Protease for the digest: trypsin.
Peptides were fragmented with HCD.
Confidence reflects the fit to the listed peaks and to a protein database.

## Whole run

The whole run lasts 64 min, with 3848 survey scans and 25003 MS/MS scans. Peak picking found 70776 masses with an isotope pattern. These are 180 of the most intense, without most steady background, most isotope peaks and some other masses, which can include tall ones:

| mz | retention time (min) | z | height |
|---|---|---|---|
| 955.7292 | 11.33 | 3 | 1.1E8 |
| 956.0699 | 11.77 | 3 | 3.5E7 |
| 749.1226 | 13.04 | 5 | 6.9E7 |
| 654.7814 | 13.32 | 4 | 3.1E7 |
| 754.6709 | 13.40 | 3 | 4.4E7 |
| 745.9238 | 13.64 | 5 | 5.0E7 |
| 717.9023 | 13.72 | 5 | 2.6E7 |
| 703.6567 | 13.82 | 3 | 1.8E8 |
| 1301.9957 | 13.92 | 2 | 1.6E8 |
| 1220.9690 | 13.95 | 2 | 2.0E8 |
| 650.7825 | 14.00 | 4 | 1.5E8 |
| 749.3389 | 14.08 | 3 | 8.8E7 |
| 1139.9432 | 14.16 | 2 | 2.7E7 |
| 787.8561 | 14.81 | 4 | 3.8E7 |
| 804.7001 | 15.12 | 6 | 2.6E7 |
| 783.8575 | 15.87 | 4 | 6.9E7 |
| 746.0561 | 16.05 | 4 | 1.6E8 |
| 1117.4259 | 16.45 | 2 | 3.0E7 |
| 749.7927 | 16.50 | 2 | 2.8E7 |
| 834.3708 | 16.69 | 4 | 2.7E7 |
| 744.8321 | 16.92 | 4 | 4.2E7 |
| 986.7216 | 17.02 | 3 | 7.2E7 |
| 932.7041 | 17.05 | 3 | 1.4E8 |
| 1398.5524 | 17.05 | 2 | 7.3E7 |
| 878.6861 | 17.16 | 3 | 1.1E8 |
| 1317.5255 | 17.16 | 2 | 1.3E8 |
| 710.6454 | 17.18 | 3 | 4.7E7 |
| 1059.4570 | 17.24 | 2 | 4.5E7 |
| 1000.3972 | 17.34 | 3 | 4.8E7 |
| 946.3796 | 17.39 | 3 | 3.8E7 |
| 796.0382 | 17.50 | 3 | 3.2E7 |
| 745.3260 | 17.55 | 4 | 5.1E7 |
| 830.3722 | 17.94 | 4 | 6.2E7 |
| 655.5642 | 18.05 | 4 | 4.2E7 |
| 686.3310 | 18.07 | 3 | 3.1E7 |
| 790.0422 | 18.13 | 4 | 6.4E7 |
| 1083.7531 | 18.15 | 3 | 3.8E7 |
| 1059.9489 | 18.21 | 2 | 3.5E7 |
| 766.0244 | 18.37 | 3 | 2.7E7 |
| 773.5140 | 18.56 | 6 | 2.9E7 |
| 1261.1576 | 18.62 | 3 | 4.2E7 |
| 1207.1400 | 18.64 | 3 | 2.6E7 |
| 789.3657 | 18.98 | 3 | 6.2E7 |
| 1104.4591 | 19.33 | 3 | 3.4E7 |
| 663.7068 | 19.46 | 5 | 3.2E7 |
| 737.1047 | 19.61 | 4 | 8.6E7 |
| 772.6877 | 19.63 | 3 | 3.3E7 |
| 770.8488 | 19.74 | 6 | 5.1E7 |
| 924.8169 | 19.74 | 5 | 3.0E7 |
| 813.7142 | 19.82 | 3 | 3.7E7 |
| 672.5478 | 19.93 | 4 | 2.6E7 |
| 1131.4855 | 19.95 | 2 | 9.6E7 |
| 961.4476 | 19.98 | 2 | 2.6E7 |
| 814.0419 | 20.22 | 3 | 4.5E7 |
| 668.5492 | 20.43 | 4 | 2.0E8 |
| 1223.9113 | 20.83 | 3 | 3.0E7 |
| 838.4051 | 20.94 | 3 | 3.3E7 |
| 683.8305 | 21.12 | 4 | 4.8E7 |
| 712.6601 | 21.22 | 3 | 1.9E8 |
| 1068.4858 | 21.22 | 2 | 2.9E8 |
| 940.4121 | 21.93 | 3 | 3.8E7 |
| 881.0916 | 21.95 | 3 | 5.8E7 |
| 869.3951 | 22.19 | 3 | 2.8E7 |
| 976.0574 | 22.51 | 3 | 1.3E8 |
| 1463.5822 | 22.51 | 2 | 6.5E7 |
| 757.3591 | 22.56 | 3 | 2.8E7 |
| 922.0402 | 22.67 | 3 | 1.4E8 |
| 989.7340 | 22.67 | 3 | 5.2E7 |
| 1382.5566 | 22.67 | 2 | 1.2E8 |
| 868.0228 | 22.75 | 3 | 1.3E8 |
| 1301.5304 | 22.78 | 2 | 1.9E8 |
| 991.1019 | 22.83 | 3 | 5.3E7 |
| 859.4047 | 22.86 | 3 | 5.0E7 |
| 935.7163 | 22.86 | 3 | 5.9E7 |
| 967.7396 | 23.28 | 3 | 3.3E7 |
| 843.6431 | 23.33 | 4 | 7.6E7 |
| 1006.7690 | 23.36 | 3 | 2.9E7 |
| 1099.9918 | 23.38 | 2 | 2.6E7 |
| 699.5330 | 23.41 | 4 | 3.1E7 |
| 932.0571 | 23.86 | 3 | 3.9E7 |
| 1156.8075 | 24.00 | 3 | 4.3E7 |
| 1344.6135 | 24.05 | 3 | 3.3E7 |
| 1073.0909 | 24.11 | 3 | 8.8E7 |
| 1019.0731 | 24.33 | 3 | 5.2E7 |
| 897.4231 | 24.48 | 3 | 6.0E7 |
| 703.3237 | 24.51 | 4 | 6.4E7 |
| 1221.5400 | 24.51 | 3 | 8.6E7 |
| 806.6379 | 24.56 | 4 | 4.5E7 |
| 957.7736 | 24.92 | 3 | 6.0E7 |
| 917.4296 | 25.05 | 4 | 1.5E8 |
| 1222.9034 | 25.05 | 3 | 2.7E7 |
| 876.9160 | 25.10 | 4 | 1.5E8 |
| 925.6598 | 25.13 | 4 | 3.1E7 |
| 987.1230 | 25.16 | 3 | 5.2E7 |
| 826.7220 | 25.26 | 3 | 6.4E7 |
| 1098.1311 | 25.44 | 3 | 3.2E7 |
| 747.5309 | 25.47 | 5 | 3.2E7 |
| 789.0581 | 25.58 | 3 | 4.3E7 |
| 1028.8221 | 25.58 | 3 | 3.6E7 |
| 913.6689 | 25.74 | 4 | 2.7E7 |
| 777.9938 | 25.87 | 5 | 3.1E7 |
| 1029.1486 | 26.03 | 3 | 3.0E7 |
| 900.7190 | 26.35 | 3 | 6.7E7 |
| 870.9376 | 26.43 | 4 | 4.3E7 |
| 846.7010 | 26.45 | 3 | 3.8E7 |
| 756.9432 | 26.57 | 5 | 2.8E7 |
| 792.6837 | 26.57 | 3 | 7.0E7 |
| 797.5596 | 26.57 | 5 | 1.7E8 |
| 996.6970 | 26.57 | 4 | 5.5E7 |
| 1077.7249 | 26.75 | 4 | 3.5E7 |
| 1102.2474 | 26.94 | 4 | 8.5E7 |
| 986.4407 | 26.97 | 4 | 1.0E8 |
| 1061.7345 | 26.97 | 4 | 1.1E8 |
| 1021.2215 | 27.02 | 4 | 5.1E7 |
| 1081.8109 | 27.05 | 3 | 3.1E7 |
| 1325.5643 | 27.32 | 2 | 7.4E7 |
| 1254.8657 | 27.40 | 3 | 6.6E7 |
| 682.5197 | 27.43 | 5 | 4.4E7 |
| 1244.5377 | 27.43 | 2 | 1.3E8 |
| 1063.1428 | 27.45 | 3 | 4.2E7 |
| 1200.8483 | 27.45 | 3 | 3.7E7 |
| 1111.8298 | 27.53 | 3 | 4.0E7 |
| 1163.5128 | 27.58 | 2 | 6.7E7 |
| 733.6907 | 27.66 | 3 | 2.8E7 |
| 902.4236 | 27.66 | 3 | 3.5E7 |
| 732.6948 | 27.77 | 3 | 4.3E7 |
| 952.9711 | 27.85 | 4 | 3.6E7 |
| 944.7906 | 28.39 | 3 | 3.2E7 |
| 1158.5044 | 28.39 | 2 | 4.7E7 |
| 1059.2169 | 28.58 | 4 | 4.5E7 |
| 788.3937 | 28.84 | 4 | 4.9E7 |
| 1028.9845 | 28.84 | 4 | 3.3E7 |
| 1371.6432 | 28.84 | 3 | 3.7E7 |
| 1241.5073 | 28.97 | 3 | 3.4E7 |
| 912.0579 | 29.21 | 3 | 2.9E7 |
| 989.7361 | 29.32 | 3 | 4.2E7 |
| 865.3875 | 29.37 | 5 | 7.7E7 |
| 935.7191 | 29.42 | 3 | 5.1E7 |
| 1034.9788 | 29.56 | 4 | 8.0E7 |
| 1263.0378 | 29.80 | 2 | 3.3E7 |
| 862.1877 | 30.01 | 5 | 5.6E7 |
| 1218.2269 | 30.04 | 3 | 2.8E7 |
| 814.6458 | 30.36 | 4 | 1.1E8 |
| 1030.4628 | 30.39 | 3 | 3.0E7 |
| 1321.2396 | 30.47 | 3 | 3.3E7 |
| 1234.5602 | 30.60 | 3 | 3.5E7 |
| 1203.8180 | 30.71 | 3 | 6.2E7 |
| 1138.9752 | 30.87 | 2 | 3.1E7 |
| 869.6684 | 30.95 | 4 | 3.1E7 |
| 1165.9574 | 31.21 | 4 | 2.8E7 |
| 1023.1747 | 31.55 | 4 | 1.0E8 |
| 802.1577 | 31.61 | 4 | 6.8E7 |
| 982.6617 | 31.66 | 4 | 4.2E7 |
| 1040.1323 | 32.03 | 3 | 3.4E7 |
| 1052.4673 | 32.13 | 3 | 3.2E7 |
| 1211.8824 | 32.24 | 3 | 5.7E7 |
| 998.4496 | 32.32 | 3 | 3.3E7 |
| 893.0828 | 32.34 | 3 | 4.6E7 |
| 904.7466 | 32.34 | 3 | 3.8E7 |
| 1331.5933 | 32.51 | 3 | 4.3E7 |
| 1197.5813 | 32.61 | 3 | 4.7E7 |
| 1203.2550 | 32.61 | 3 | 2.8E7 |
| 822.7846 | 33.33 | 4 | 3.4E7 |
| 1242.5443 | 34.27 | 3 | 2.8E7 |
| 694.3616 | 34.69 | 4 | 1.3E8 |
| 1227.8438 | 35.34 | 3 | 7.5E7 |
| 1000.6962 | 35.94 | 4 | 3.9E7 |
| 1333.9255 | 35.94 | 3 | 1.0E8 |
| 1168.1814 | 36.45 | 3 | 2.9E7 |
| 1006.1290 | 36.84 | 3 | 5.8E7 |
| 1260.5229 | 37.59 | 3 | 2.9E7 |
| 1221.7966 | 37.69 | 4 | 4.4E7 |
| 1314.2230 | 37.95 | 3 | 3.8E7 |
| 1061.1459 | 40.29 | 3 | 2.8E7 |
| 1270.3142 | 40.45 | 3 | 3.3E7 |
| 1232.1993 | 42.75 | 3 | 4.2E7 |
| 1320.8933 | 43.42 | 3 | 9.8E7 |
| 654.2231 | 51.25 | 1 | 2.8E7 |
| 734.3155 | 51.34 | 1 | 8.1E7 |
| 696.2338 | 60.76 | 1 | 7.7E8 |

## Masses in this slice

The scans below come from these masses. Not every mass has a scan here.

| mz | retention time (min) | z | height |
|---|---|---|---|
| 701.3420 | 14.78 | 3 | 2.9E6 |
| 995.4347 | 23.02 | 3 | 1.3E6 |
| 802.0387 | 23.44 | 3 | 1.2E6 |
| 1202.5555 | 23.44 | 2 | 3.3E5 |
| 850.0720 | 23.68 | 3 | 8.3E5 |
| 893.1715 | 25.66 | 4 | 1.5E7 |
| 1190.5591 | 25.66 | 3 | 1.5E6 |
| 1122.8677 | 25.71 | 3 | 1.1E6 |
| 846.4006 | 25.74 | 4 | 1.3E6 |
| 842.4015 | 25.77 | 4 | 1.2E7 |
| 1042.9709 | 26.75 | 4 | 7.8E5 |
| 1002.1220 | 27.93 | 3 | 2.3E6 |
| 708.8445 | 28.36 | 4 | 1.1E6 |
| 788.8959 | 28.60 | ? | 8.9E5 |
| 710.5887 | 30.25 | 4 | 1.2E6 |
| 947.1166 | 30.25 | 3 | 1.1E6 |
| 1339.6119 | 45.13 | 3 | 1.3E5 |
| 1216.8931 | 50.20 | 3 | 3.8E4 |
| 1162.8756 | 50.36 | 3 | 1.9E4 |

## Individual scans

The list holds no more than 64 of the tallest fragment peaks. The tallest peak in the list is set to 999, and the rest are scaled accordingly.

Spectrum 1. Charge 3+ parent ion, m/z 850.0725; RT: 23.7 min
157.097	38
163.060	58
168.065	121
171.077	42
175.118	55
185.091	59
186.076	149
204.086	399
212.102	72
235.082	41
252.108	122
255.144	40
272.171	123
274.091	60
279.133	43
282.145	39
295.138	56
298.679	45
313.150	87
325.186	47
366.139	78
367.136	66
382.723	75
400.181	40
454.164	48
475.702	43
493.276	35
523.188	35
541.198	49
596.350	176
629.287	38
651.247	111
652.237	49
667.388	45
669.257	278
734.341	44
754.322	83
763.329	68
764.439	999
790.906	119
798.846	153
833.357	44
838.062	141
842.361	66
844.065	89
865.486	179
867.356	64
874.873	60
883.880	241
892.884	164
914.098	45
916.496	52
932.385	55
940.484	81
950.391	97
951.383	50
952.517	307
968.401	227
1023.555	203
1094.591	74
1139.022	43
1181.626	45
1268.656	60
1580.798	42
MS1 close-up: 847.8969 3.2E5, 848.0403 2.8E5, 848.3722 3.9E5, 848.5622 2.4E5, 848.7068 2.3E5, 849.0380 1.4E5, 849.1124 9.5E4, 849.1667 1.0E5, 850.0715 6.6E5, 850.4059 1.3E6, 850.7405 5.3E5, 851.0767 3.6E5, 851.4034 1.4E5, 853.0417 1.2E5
Candidates:
* NHDSSQPTTPSQSSAASTPAPNLPR (near certain)
Ions assigned: int(PS-28) at 157.097; y1 at 175.118; int(PS) at 185.091; int(PN) at 212.102; b2-17 at 235.082; b2 at 252.108; y2-17 at 255.144; y2 at 272.171; int(SQP-18) at 295.138; y5^2 at 298.679; int(SQP) at 313.150; int(PNL) at 325.186; b3 at 367.136; y7^2 at 382.723; int(SSQP) at 400.181; b4 at 454.164; b9-18^2 at 475.702; int(PAPNL) at 493.276; b5-18 at 523.188; b5 at 541.198; y5 at 596.350; b6-18 at 651.247; b6-17 at 652.237; y6 at 667.388; b6 at 669.257; b15-18^2 at 754.322; b15^2 at 763.329; y7 at 764.439; y16^2 at 790.906; b16^2 at 798.846; b17-18^2 at 833.357; b17^2 at 842.361; precursor-18^3 at 844.065; y8 at 865.486; b8 at 867.356; b18-18^2 at 883.880; b18^2 at 892.884; y19^2 at 940.484; b9-18 at 950.391; b9-17 at 951.383; y9 at 952.517; b9 at 968.401; y10 at 1023.555; y11 at 1094.591; b23^2 at 1139.022; y12 at 1181.626; y13 at 1268.656; y16 at 1580.798

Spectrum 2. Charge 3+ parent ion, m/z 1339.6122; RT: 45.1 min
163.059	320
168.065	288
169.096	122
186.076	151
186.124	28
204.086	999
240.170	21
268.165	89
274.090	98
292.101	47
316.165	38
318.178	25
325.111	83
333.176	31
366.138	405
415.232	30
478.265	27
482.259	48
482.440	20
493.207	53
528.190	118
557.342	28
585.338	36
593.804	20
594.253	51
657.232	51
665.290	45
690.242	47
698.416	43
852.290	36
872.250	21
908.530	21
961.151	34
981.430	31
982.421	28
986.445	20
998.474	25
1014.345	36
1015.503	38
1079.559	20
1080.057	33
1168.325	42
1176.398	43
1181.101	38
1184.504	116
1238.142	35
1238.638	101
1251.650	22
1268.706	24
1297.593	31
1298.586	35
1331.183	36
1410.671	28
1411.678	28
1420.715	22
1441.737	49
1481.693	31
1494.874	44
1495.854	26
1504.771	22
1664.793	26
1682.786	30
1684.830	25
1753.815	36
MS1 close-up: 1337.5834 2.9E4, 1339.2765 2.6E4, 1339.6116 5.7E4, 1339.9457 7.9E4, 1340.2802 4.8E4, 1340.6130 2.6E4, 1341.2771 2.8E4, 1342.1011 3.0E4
Candidates:
* GLFPAVLNLASNALITTNATC[+57.0215]GEK with an N-glycan of about 1541 Da, composition not settled, taking the precursor as the M+1 isotope peak (very likely)
Ions assigned: HexNAc-2H2O at 168.065; int(PA) at 169.096; HexNAc-H2O at 186.076; HexNAc at 204.086; int(PAV) at 268.165; int(FPA) at 316.165; b3 at 318.178; y3 at 333.176; HexHexNAc at 366.138; b4 at 415.232; y4 at 493.207; Hex2HexNAc at 528.190; a6 at 557.342; b6 at 585.338; y5 at 594.253; y6 at 665.290; b7 at 698.416; b9-17 at 908.530; Y2^3 at 961.151; y9 at 981.430; y21^2 at 1079.559; y21^2 13C at 1080.057; Y0^2 at 1238.142; Y0^2 13C at 1238.638; b13 at 1268.706; b15 at 1494.874

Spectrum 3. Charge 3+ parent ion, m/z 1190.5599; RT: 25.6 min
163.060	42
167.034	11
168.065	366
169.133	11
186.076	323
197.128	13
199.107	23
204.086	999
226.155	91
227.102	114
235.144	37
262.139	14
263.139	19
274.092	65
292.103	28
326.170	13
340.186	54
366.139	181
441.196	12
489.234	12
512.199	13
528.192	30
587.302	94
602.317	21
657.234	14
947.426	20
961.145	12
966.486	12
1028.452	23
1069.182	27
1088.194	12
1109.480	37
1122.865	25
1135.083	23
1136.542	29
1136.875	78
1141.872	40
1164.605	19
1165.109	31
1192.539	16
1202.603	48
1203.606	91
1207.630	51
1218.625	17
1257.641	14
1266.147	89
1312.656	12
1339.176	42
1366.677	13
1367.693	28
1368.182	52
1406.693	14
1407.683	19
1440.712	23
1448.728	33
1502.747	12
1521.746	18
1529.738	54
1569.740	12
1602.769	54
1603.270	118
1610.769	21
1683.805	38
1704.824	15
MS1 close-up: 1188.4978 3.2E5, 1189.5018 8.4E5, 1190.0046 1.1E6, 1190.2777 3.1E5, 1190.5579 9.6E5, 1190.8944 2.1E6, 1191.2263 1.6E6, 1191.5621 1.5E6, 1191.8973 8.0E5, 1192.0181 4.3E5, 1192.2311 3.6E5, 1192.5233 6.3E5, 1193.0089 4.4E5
Candidates:
* VYPELPKPSISSNNSKPVEDK plus an N-glycan near 1241 Da; its composition is open (very likely)
Ions assigned: HexNAc-2H2O at 168.065; int(PV-28) at 169.133; HexNAc-H2O at 186.076; int(PV) at 197.128; int(PE-28) at 199.107; HexNAc at 204.086; int(PK) at 226.155; int(PE) at 227.102; a2 at 235.144; y2 at 262.139; b2 at 263.139; int(PVE) at 326.170; int(PEL) at 340.186; HexHexNAc at 366.139; int(PVED) at 441.196; b4 at 489.234; HexHexNAcFuc at 512.199; Hex2HexNAc at 528.192; y5 at 587.302; b5 at 602.317; Y0^2 at 1164.605; Y0^2 13C at 1165.109; Y1^2 at 1266.147; Y1+Fuc^2 at 1339.176; Y2^2 at 1367.693; Y2+Fuc^2 at 1440.712; Y4^2 at 1529.738; Y5^2 at 1610.769

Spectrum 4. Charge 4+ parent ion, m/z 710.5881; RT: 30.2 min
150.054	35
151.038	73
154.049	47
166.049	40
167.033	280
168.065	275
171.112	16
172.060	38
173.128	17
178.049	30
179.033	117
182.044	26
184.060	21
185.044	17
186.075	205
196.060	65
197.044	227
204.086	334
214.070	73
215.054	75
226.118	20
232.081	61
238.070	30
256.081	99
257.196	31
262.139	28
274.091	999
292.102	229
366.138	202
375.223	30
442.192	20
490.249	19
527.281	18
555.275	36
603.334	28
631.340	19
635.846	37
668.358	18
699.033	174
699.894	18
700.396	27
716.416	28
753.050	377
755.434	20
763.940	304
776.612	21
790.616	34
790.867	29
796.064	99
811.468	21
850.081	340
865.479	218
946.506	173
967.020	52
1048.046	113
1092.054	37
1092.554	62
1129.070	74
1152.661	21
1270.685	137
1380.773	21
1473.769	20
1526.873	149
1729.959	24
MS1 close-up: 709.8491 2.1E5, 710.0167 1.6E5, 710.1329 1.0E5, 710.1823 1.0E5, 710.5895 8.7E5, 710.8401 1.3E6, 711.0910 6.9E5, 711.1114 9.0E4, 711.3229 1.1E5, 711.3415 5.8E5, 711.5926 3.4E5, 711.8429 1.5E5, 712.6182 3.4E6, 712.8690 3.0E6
Candidates:
* KKPT[+1312.4552]ENIIIDLDK (very likely)
Ions assigned: HexNAc-2H2O at 168.065; HexNAc-H2O at 186.075; HexNAc at 204.086; b2 at 257.196; y2 at 262.139; NeuAc-H2O at 274.091; NeuAc at 292.102; HexHexNAc at 366.138; y3 at 375.223; int(PTEN) at 442.192; y4 at 490.249; int(PTENI) at 555.275; y5 at 603.334; y11^2 at 635.846; int(PTENII) at 668.358; y12^2 at 699.894; y12^2 13C at 700.396; y6 at 716.416; Y0^2 at 763.940; b7 at 811.468; Y1^2 at 865.479; b10 at 1152.661; y11 at 1270.685; b12 at 1380.773; Y0 at 1526.873; Y1 at 1729.959

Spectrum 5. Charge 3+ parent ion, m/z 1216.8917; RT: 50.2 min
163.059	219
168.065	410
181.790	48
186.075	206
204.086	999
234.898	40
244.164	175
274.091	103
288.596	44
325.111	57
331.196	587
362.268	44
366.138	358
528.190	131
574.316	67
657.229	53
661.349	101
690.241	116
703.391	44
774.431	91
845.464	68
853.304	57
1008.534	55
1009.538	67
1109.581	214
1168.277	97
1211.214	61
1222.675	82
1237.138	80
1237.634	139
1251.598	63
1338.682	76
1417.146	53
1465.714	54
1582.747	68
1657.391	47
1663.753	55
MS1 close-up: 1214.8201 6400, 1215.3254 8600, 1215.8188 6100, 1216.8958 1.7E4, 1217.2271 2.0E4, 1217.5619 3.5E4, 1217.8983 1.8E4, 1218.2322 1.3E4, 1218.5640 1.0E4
Candidates:
* GISDN[+1378.4757]YTLALITYALSSVGSPK (very likely)
Ions assigned: HexNAc-2H2O at 168.065; HexNAc-H2O at 186.075; HexNAc at 204.086; y2 at 244.164; y3 at 331.196; HexHexNAc at 366.138; Hex2HexNAc at 528.190; y6 at 574.316; y7 at 661.349; y8 at 774.431; y9 at 845.464; y10 at 1008.534; y10 13C at 1009.538; y11 at 1109.581; Y1^2 at 1237.138; Y1^2 13C at 1237.634; Y2^2 at 1338.682

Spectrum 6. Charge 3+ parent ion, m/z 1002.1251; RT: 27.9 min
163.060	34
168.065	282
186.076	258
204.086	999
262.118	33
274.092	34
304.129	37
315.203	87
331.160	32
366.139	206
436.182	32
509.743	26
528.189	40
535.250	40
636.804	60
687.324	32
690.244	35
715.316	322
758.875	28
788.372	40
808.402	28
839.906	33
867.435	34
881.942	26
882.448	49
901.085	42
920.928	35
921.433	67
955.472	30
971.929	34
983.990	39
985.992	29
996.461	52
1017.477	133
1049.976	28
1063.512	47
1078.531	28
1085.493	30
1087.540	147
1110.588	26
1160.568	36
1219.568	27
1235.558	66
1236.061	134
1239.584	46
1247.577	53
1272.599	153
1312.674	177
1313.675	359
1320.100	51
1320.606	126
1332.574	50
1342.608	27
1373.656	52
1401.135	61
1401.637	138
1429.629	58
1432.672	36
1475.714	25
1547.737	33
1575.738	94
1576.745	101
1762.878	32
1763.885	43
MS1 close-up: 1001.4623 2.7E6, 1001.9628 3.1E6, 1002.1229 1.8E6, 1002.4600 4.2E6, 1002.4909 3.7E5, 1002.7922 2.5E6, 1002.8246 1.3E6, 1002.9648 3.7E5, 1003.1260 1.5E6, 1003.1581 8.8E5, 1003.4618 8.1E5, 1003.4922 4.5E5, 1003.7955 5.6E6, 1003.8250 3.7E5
Candidates:
* SSFNVSDVARPEAAGSPPEEGGC[+57.0215]TEGTPAK (toss-up)
Ions assigned: b3-18 at 304.129; y3 at 315.203; b4 at 436.182; b5 at 535.250; y14^2 at 715.316; b16^2 at 788.372; b10 at 1063.512; b11 at 1160.568; y25^2 at 1235.558; y25^2 13C at 1236.061; y13 at 1332.574; y14 at 1429.629; a16 at 1547.737; b16 at 1575.738; b16 13C at 1576.745

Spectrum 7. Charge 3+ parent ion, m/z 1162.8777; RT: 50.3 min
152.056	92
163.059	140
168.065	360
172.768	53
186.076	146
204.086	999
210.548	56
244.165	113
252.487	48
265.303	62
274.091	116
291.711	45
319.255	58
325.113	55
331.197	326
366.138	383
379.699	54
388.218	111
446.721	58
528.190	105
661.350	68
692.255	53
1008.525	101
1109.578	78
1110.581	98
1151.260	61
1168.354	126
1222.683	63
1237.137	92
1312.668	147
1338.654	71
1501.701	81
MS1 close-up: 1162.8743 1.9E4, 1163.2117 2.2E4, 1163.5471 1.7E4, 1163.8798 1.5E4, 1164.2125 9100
Candidates: no reliable match

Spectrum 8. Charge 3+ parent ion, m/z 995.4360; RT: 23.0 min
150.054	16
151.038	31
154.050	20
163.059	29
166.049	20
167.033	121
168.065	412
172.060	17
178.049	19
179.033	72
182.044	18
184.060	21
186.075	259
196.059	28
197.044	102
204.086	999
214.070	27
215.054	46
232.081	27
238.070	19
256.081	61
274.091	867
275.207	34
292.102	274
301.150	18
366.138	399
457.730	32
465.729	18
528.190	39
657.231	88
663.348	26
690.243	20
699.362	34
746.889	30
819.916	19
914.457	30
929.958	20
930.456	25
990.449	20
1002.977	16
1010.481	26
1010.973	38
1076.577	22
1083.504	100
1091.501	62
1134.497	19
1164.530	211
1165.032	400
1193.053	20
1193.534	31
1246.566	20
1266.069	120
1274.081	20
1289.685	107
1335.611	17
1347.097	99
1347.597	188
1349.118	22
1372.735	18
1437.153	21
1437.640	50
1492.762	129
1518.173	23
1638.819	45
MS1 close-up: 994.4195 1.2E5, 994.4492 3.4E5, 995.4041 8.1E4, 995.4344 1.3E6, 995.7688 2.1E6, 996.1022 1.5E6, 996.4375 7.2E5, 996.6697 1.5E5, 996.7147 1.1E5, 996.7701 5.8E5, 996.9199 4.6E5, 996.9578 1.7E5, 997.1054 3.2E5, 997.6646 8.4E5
Candidates:
* N[+1694.6027]VTAQIC[+57.0215]IDKK (very likely)
Ions assigned: HexNAc-2H2O at 168.065; HexNAc-H2O at 186.075; HexNAc at 204.086; NeuAc-H2O at 274.091; y2 at 275.207; NeuAc at 292.102; int(TAQ) at 301.150; HexHexNAc at 366.138; Hex2HexNAc at 528.190; HexHexNAcNeuAc at 657.231; y5 at 663.348; Y1^2 at 746.889; Y1+Fuc^2 at 819.916; Y4^2 at 1010.481; Y4^2 13C at 1010.973; y9 at 1076.577; Y5^2 at 1091.501; Y0 at 1289.685; Y1 at 1492.762; Y1+Fuc at 1638.819

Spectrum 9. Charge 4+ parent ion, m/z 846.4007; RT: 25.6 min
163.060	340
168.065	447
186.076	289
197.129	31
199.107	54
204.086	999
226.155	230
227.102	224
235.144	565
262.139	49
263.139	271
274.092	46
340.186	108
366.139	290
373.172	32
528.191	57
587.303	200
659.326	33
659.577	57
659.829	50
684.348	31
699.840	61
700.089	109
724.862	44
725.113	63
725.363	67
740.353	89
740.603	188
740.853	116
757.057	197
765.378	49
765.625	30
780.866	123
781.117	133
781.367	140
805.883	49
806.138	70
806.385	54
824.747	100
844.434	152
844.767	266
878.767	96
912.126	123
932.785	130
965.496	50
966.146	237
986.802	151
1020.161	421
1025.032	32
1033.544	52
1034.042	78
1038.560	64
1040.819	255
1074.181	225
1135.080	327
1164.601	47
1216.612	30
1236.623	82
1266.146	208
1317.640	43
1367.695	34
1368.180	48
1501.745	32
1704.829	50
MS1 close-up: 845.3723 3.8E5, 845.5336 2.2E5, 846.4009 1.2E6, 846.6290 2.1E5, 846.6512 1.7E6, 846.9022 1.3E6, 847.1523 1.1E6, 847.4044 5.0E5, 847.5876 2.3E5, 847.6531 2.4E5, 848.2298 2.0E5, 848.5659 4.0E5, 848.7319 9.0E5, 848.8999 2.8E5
Candidates:
* VYPELPKPSISSN[+1054.3700]NSKPVEDK (very likely)
Ions assigned: HexNAc-2H2O at 168.065; HexNAc-H2O at 186.076; int(PV) at 197.129; int(PE-28) at 199.107; HexNAc at 204.086; int(PK) at 226.155; int(PE) at 227.102; a2 at 235.144; y2 at 262.139; b2 at 263.139; int(PEL) at 340.186; HexHexNAc at 366.139; y3-18 at 373.172; Hex2HexNAc at 528.191; y5 at 587.303; y12^2 at 659.326; y12^2 13C at 659.829; Y2^4 at 684.348; Y3^4 at 724.862; Y3^4 13C at 725.113; Y3^4 13C2 at 725.363; Y4^4 at 765.378; Y4^4 13C at 765.625; Y5^4 at 805.883; Y5^4 13C at 806.138; Y5^4 13C2 at 806.385; Y1^3 at 844.434; Y1^3 13C at 844.767; Y2^3 at 912.126; Y3^3 at 966.146; Y4^3 at 1020.161; b19-18^2 at 1025.032; y19^2 at 1033.544; b19^2 at 1034.042; Y5^3 at 1074.181; Y0^2 at 1164.601; Y1^2 at 1266.146; Y2^2 at 1367.695; y14 at 1501.745

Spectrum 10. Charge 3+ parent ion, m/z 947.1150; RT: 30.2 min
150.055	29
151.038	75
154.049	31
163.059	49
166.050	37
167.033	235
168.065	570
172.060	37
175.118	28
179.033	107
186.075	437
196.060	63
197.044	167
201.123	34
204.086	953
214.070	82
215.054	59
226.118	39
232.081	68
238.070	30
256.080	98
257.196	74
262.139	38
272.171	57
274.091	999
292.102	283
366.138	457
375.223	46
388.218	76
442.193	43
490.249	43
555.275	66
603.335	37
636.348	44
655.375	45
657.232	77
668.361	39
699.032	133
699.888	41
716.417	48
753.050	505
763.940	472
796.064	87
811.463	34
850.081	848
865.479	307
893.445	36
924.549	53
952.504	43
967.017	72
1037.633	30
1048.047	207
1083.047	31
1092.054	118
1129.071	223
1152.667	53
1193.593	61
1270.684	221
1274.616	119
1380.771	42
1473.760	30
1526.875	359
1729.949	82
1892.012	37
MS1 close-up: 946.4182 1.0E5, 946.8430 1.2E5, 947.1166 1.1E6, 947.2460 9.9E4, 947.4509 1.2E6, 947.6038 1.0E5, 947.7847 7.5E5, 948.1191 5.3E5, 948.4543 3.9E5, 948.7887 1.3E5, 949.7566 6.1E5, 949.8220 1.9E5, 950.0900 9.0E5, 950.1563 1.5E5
Candidates:
* KKPT[+1312.4552]ENIIIDLDK (very likely)
Ions assigned: HexNAc-2H2O at 168.065; HexNAc-H2O at 186.075; HexNAc at 204.086; b2 at 257.196; y2 at 262.139; NeuAc-H2O at 274.091; NeuAc at 292.102; HexHexNAc at 366.138; y3 at 375.223; int(PTEN) at 442.193; y4 at 490.249; int(PTENI) at 555.275; y5 at 603.335; HexHexNAcNeuAc at 657.232; int(PTENII) at 668.361; y12^2 at 699.888; y6 at 716.417; Y0^2 at 763.940; b7 at 811.463; Y1^2 at 865.479; b8 at 924.549; b9 at 1037.633; b10 at 1152.667; y11 at 1270.684; b12 at 1380.771; Y0 at 1526.875; Y1 at 1729.949

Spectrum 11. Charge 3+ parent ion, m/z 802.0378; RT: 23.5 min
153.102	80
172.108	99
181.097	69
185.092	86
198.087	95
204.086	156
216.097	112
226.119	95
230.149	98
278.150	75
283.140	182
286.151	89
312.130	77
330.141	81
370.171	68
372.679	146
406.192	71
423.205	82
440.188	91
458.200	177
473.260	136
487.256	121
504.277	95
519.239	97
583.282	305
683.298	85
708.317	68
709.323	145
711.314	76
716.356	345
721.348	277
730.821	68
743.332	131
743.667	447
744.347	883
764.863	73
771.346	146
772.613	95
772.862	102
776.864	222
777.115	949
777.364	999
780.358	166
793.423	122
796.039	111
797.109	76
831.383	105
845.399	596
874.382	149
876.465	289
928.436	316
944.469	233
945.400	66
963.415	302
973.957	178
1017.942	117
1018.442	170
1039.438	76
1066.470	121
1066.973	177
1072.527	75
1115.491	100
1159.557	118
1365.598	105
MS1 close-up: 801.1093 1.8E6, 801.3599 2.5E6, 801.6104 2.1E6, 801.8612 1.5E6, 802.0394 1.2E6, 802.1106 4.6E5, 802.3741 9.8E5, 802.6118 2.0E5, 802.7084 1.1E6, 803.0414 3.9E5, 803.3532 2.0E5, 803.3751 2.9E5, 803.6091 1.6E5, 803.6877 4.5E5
Candidates:
* QGGSQPSSFSPGQSQVTPQDQEK (very likely)
Ions assigned: int(PGQ) at 283.140; b4-18 at 312.130; b4 at 330.141; int(GSQP) at 370.171; y6^2 at 372.679; y7^2 at 423.205; b5-18 at 440.188; b5 at 458.200; y4 at 519.239; y13^2 at 721.348; y6 at 744.347; y14^2 at 764.863; precursor-18^3 at 796.039; y7 at 845.399; y8 at 944.469; b10-18 at 945.400; b10 at 963.415; y18^2 at 973.957; y9 at 1072.527; y10 at 1159.557

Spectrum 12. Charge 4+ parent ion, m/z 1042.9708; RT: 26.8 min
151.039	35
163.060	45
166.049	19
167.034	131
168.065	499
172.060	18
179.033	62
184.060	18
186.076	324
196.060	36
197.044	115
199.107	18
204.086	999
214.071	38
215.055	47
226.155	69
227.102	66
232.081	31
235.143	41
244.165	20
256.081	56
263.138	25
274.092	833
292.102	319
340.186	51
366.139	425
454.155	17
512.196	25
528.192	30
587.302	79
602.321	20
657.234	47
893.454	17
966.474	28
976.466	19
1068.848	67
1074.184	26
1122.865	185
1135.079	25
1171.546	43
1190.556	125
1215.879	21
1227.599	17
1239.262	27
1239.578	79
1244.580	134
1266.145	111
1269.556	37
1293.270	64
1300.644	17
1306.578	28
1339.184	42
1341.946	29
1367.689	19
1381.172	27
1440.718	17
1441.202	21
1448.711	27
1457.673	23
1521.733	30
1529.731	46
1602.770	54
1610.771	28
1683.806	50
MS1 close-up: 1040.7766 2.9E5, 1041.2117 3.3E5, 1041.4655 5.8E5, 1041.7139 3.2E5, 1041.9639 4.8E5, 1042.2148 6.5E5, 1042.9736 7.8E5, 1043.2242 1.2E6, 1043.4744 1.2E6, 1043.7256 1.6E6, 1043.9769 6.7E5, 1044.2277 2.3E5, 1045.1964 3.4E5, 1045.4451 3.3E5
Candidates: unassigned

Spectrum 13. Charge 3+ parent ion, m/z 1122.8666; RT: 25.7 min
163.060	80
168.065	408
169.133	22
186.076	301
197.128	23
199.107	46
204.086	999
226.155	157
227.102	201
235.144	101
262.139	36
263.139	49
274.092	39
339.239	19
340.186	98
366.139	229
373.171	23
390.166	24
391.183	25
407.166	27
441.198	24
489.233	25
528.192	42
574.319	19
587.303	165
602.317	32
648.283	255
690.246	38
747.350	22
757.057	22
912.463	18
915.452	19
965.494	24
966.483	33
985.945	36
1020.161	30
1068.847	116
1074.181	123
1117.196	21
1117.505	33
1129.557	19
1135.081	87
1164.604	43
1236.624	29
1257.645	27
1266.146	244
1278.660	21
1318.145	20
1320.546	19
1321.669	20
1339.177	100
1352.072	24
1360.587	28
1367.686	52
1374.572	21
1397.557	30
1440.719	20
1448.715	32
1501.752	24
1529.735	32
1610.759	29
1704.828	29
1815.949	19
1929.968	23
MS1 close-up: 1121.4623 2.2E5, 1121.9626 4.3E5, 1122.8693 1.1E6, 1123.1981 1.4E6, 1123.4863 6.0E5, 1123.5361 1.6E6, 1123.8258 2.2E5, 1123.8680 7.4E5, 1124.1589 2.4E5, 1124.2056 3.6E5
Candidates:
* VYPELPKPSISSN[+1038.3751]NSKPVEDK (very likely)
Ions assigned: HexNAc-2H2O at 168.065; int(PV-28) at 169.133; HexNAc-H2O at 186.076; int(PV) at 197.128; int(PE-28) at 199.107; HexNAc at 204.086; int(PK) at 226.155; int(PE) at 227.102; a2 at 235.144; y2 at 262.139; b2 at 263.139; int(LPK) at 339.239; int(PEL) at 340.186; HexHexNAc at 366.139; y3-18 at 373.171; int(YPE) at 390.166; y3 at 391.183; int(PVED) at 441.198; b4 at 489.233; Hex2HexNAc at 528.192; a5 at 574.319; y5 at 587.303; b5 at 602.317; Y4^3 at 1020.161; Y5^3 at 1074.181; Y0^2 at 1164.604; Y1^2 at 1266.146; Y1+Fuc^2 at 1339.177; Y2^2 at 1367.686; Y2+Fuc^2 at 1440.719; Y3^2 at 1448.715; y14 at 1501.752; Y4^2 at 1529.735; Y5^2 at 1610.759

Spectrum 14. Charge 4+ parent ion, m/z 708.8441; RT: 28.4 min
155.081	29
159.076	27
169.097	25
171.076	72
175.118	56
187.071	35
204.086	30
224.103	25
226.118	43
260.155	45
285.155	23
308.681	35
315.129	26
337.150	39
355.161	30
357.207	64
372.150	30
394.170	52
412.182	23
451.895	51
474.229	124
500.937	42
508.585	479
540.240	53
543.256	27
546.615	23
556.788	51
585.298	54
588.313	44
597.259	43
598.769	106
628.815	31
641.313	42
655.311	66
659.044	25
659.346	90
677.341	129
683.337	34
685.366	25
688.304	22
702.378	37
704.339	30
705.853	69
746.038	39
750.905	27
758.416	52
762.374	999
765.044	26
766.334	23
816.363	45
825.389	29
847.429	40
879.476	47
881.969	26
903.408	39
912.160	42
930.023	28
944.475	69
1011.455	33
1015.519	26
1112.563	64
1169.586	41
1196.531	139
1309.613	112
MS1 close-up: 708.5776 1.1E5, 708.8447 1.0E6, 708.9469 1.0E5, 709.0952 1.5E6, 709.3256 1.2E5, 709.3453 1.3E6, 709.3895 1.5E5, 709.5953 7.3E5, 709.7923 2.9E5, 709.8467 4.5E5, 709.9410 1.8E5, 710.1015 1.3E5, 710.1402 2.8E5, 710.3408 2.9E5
Candidates:
* M[+15.9949]SAGQALDHPWVITMAAGSSM[+15.9949]KNLQR (long shot)
* M[+15.9949]SAGQALDHPWVITM[+15.9949]AAGSSMKNLQR (long shot)
Ions assigned (first sequence): int(SA) at 159.076; b2-64 at 171.076; y1 at 175.118; b11-17^2 at 597.259; b12^2 at 655.311; precursor-18^4 at 704.339; y13^2 at 705.853; b14^2 at 762.374; y17-18^2 at 944.475; b12 at 1309.613

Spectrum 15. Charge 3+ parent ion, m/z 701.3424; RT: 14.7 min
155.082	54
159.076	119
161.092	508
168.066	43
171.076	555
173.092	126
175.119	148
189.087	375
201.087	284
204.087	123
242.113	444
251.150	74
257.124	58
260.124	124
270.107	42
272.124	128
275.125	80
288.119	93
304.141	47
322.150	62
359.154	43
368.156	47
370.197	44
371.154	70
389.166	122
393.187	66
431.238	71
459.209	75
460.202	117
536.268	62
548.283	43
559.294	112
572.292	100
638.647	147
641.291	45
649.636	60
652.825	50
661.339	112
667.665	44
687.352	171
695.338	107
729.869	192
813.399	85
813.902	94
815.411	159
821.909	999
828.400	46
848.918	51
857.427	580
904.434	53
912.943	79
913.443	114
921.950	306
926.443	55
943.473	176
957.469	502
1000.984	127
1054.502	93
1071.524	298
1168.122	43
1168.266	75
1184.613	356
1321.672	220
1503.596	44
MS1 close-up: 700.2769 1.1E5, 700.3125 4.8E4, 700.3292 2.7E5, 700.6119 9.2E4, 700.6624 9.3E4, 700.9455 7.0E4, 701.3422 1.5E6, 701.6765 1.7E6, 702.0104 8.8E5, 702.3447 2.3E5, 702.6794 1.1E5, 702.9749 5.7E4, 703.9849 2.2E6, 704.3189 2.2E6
Candidates:
* TSAEAPSHHLQQQQQQQR (near certain)
Ions assigned: int(SA) at 159.076; a2 at 161.092; b2-18 at 171.076; int(AE-28) at 173.092; y1 at 175.119; b2 at 189.087; int(AE) at 201.087; b3-18 at 242.113; int(HL) at 251.150; int(QQ) at 257.124; b3 at 260.124; int(SAE-18) at 270.107; int(AEA) at 272.124; int(HH) at 275.125; int(SAE) at 288.119; int(PSH-18) at 304.141; int(PSH) at 322.150; int(SAEA) at 359.154; b4-18 at 371.154; b4 at 389.166; int(APSH) at 393.187; y3 at 431.238; int(PSHH) at 459.209; b5 at 460.202; y8^2 at 536.268; y4 at 559.294; int(PSHHL) at 572.292; y16^3 at 638.647; y10-17^2 at 652.825; y10^2 at 661.339; y5 at 687.352; precursor-18^3 at 695.338; y11^2 at 729.869; y13-17^2 at 813.399; y13-17^2 13C at 813.902; y6 at 815.411; y13^2 at 821.909; y14-17^2 at 848.918; y14^2 at 857.427; y15-18^2 at 912.943; y15-17^2 at 913.443; y15^2 at 921.950; y7-17 at 926.443; y7 at 943.473; y16^2 at 957.469; y17^2 at 1000.984; y8-17 at 1054.502; y8 at 1071.524; y9 at 1184.613; y10 at 1321.672

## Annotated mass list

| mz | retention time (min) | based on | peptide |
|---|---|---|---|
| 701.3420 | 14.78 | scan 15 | TSAEAPSHHLQQQQQQQR |
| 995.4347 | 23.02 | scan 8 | N[+1694.6027]VTAQIC[+57.0215]IDKK |
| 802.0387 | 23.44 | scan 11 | QGGSQPSSFSPGQSQVTPQDQEK |
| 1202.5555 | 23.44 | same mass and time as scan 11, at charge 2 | QGGSQPSSFSPGQSQVTPQDQEK |
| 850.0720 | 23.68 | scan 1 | NHDSSQPTTPSQSSAASTPAPNLPR |
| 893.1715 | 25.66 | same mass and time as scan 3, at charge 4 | VYPELPKPSISSNNSKPVEDK, glycosylated (about 1241 Da of glycan, composition uncertain) |
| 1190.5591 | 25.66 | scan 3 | VYPELPKPSISSNNSKPVEDK with an N-glycan of about 1241 Da, composition not settled |
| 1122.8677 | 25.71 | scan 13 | VYPELPKPSISSN[+1038.3751]NSKPVEDK |
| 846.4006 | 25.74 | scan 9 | VYPELPKPSISSN[+1054.3700]NSKPVEDK |
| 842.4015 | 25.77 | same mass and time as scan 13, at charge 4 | VYPELPKPSISSN[+1038.3751]NSKPVEDK |
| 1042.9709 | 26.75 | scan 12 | unknown |
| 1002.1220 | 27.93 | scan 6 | SSFNVSDVARPEAAGSPPEEGGC[+57.0215]TEGTPAK (uncertain) |
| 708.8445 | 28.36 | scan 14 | M[+15.9949]SAGQALDHPWVITMAAGSSM[+15.9949]KNLQR (only a guess) |
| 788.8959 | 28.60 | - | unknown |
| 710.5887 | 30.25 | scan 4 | KKPT[+1312.4552]ENIIIDLDK |
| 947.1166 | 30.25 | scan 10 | KKPT[+1312.4552]ENIIIDLDK |
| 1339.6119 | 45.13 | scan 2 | GLFPAVLNLASNALITTNATC[+57.0215]GEK with an N-glycan of about 1541 Da, composition not settled, taking the precursor as the M+1 isotope peak |
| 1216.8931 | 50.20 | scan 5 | GISDN[+1378.4757]YTLALITYALSSVGSPK |
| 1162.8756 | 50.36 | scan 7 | unknown |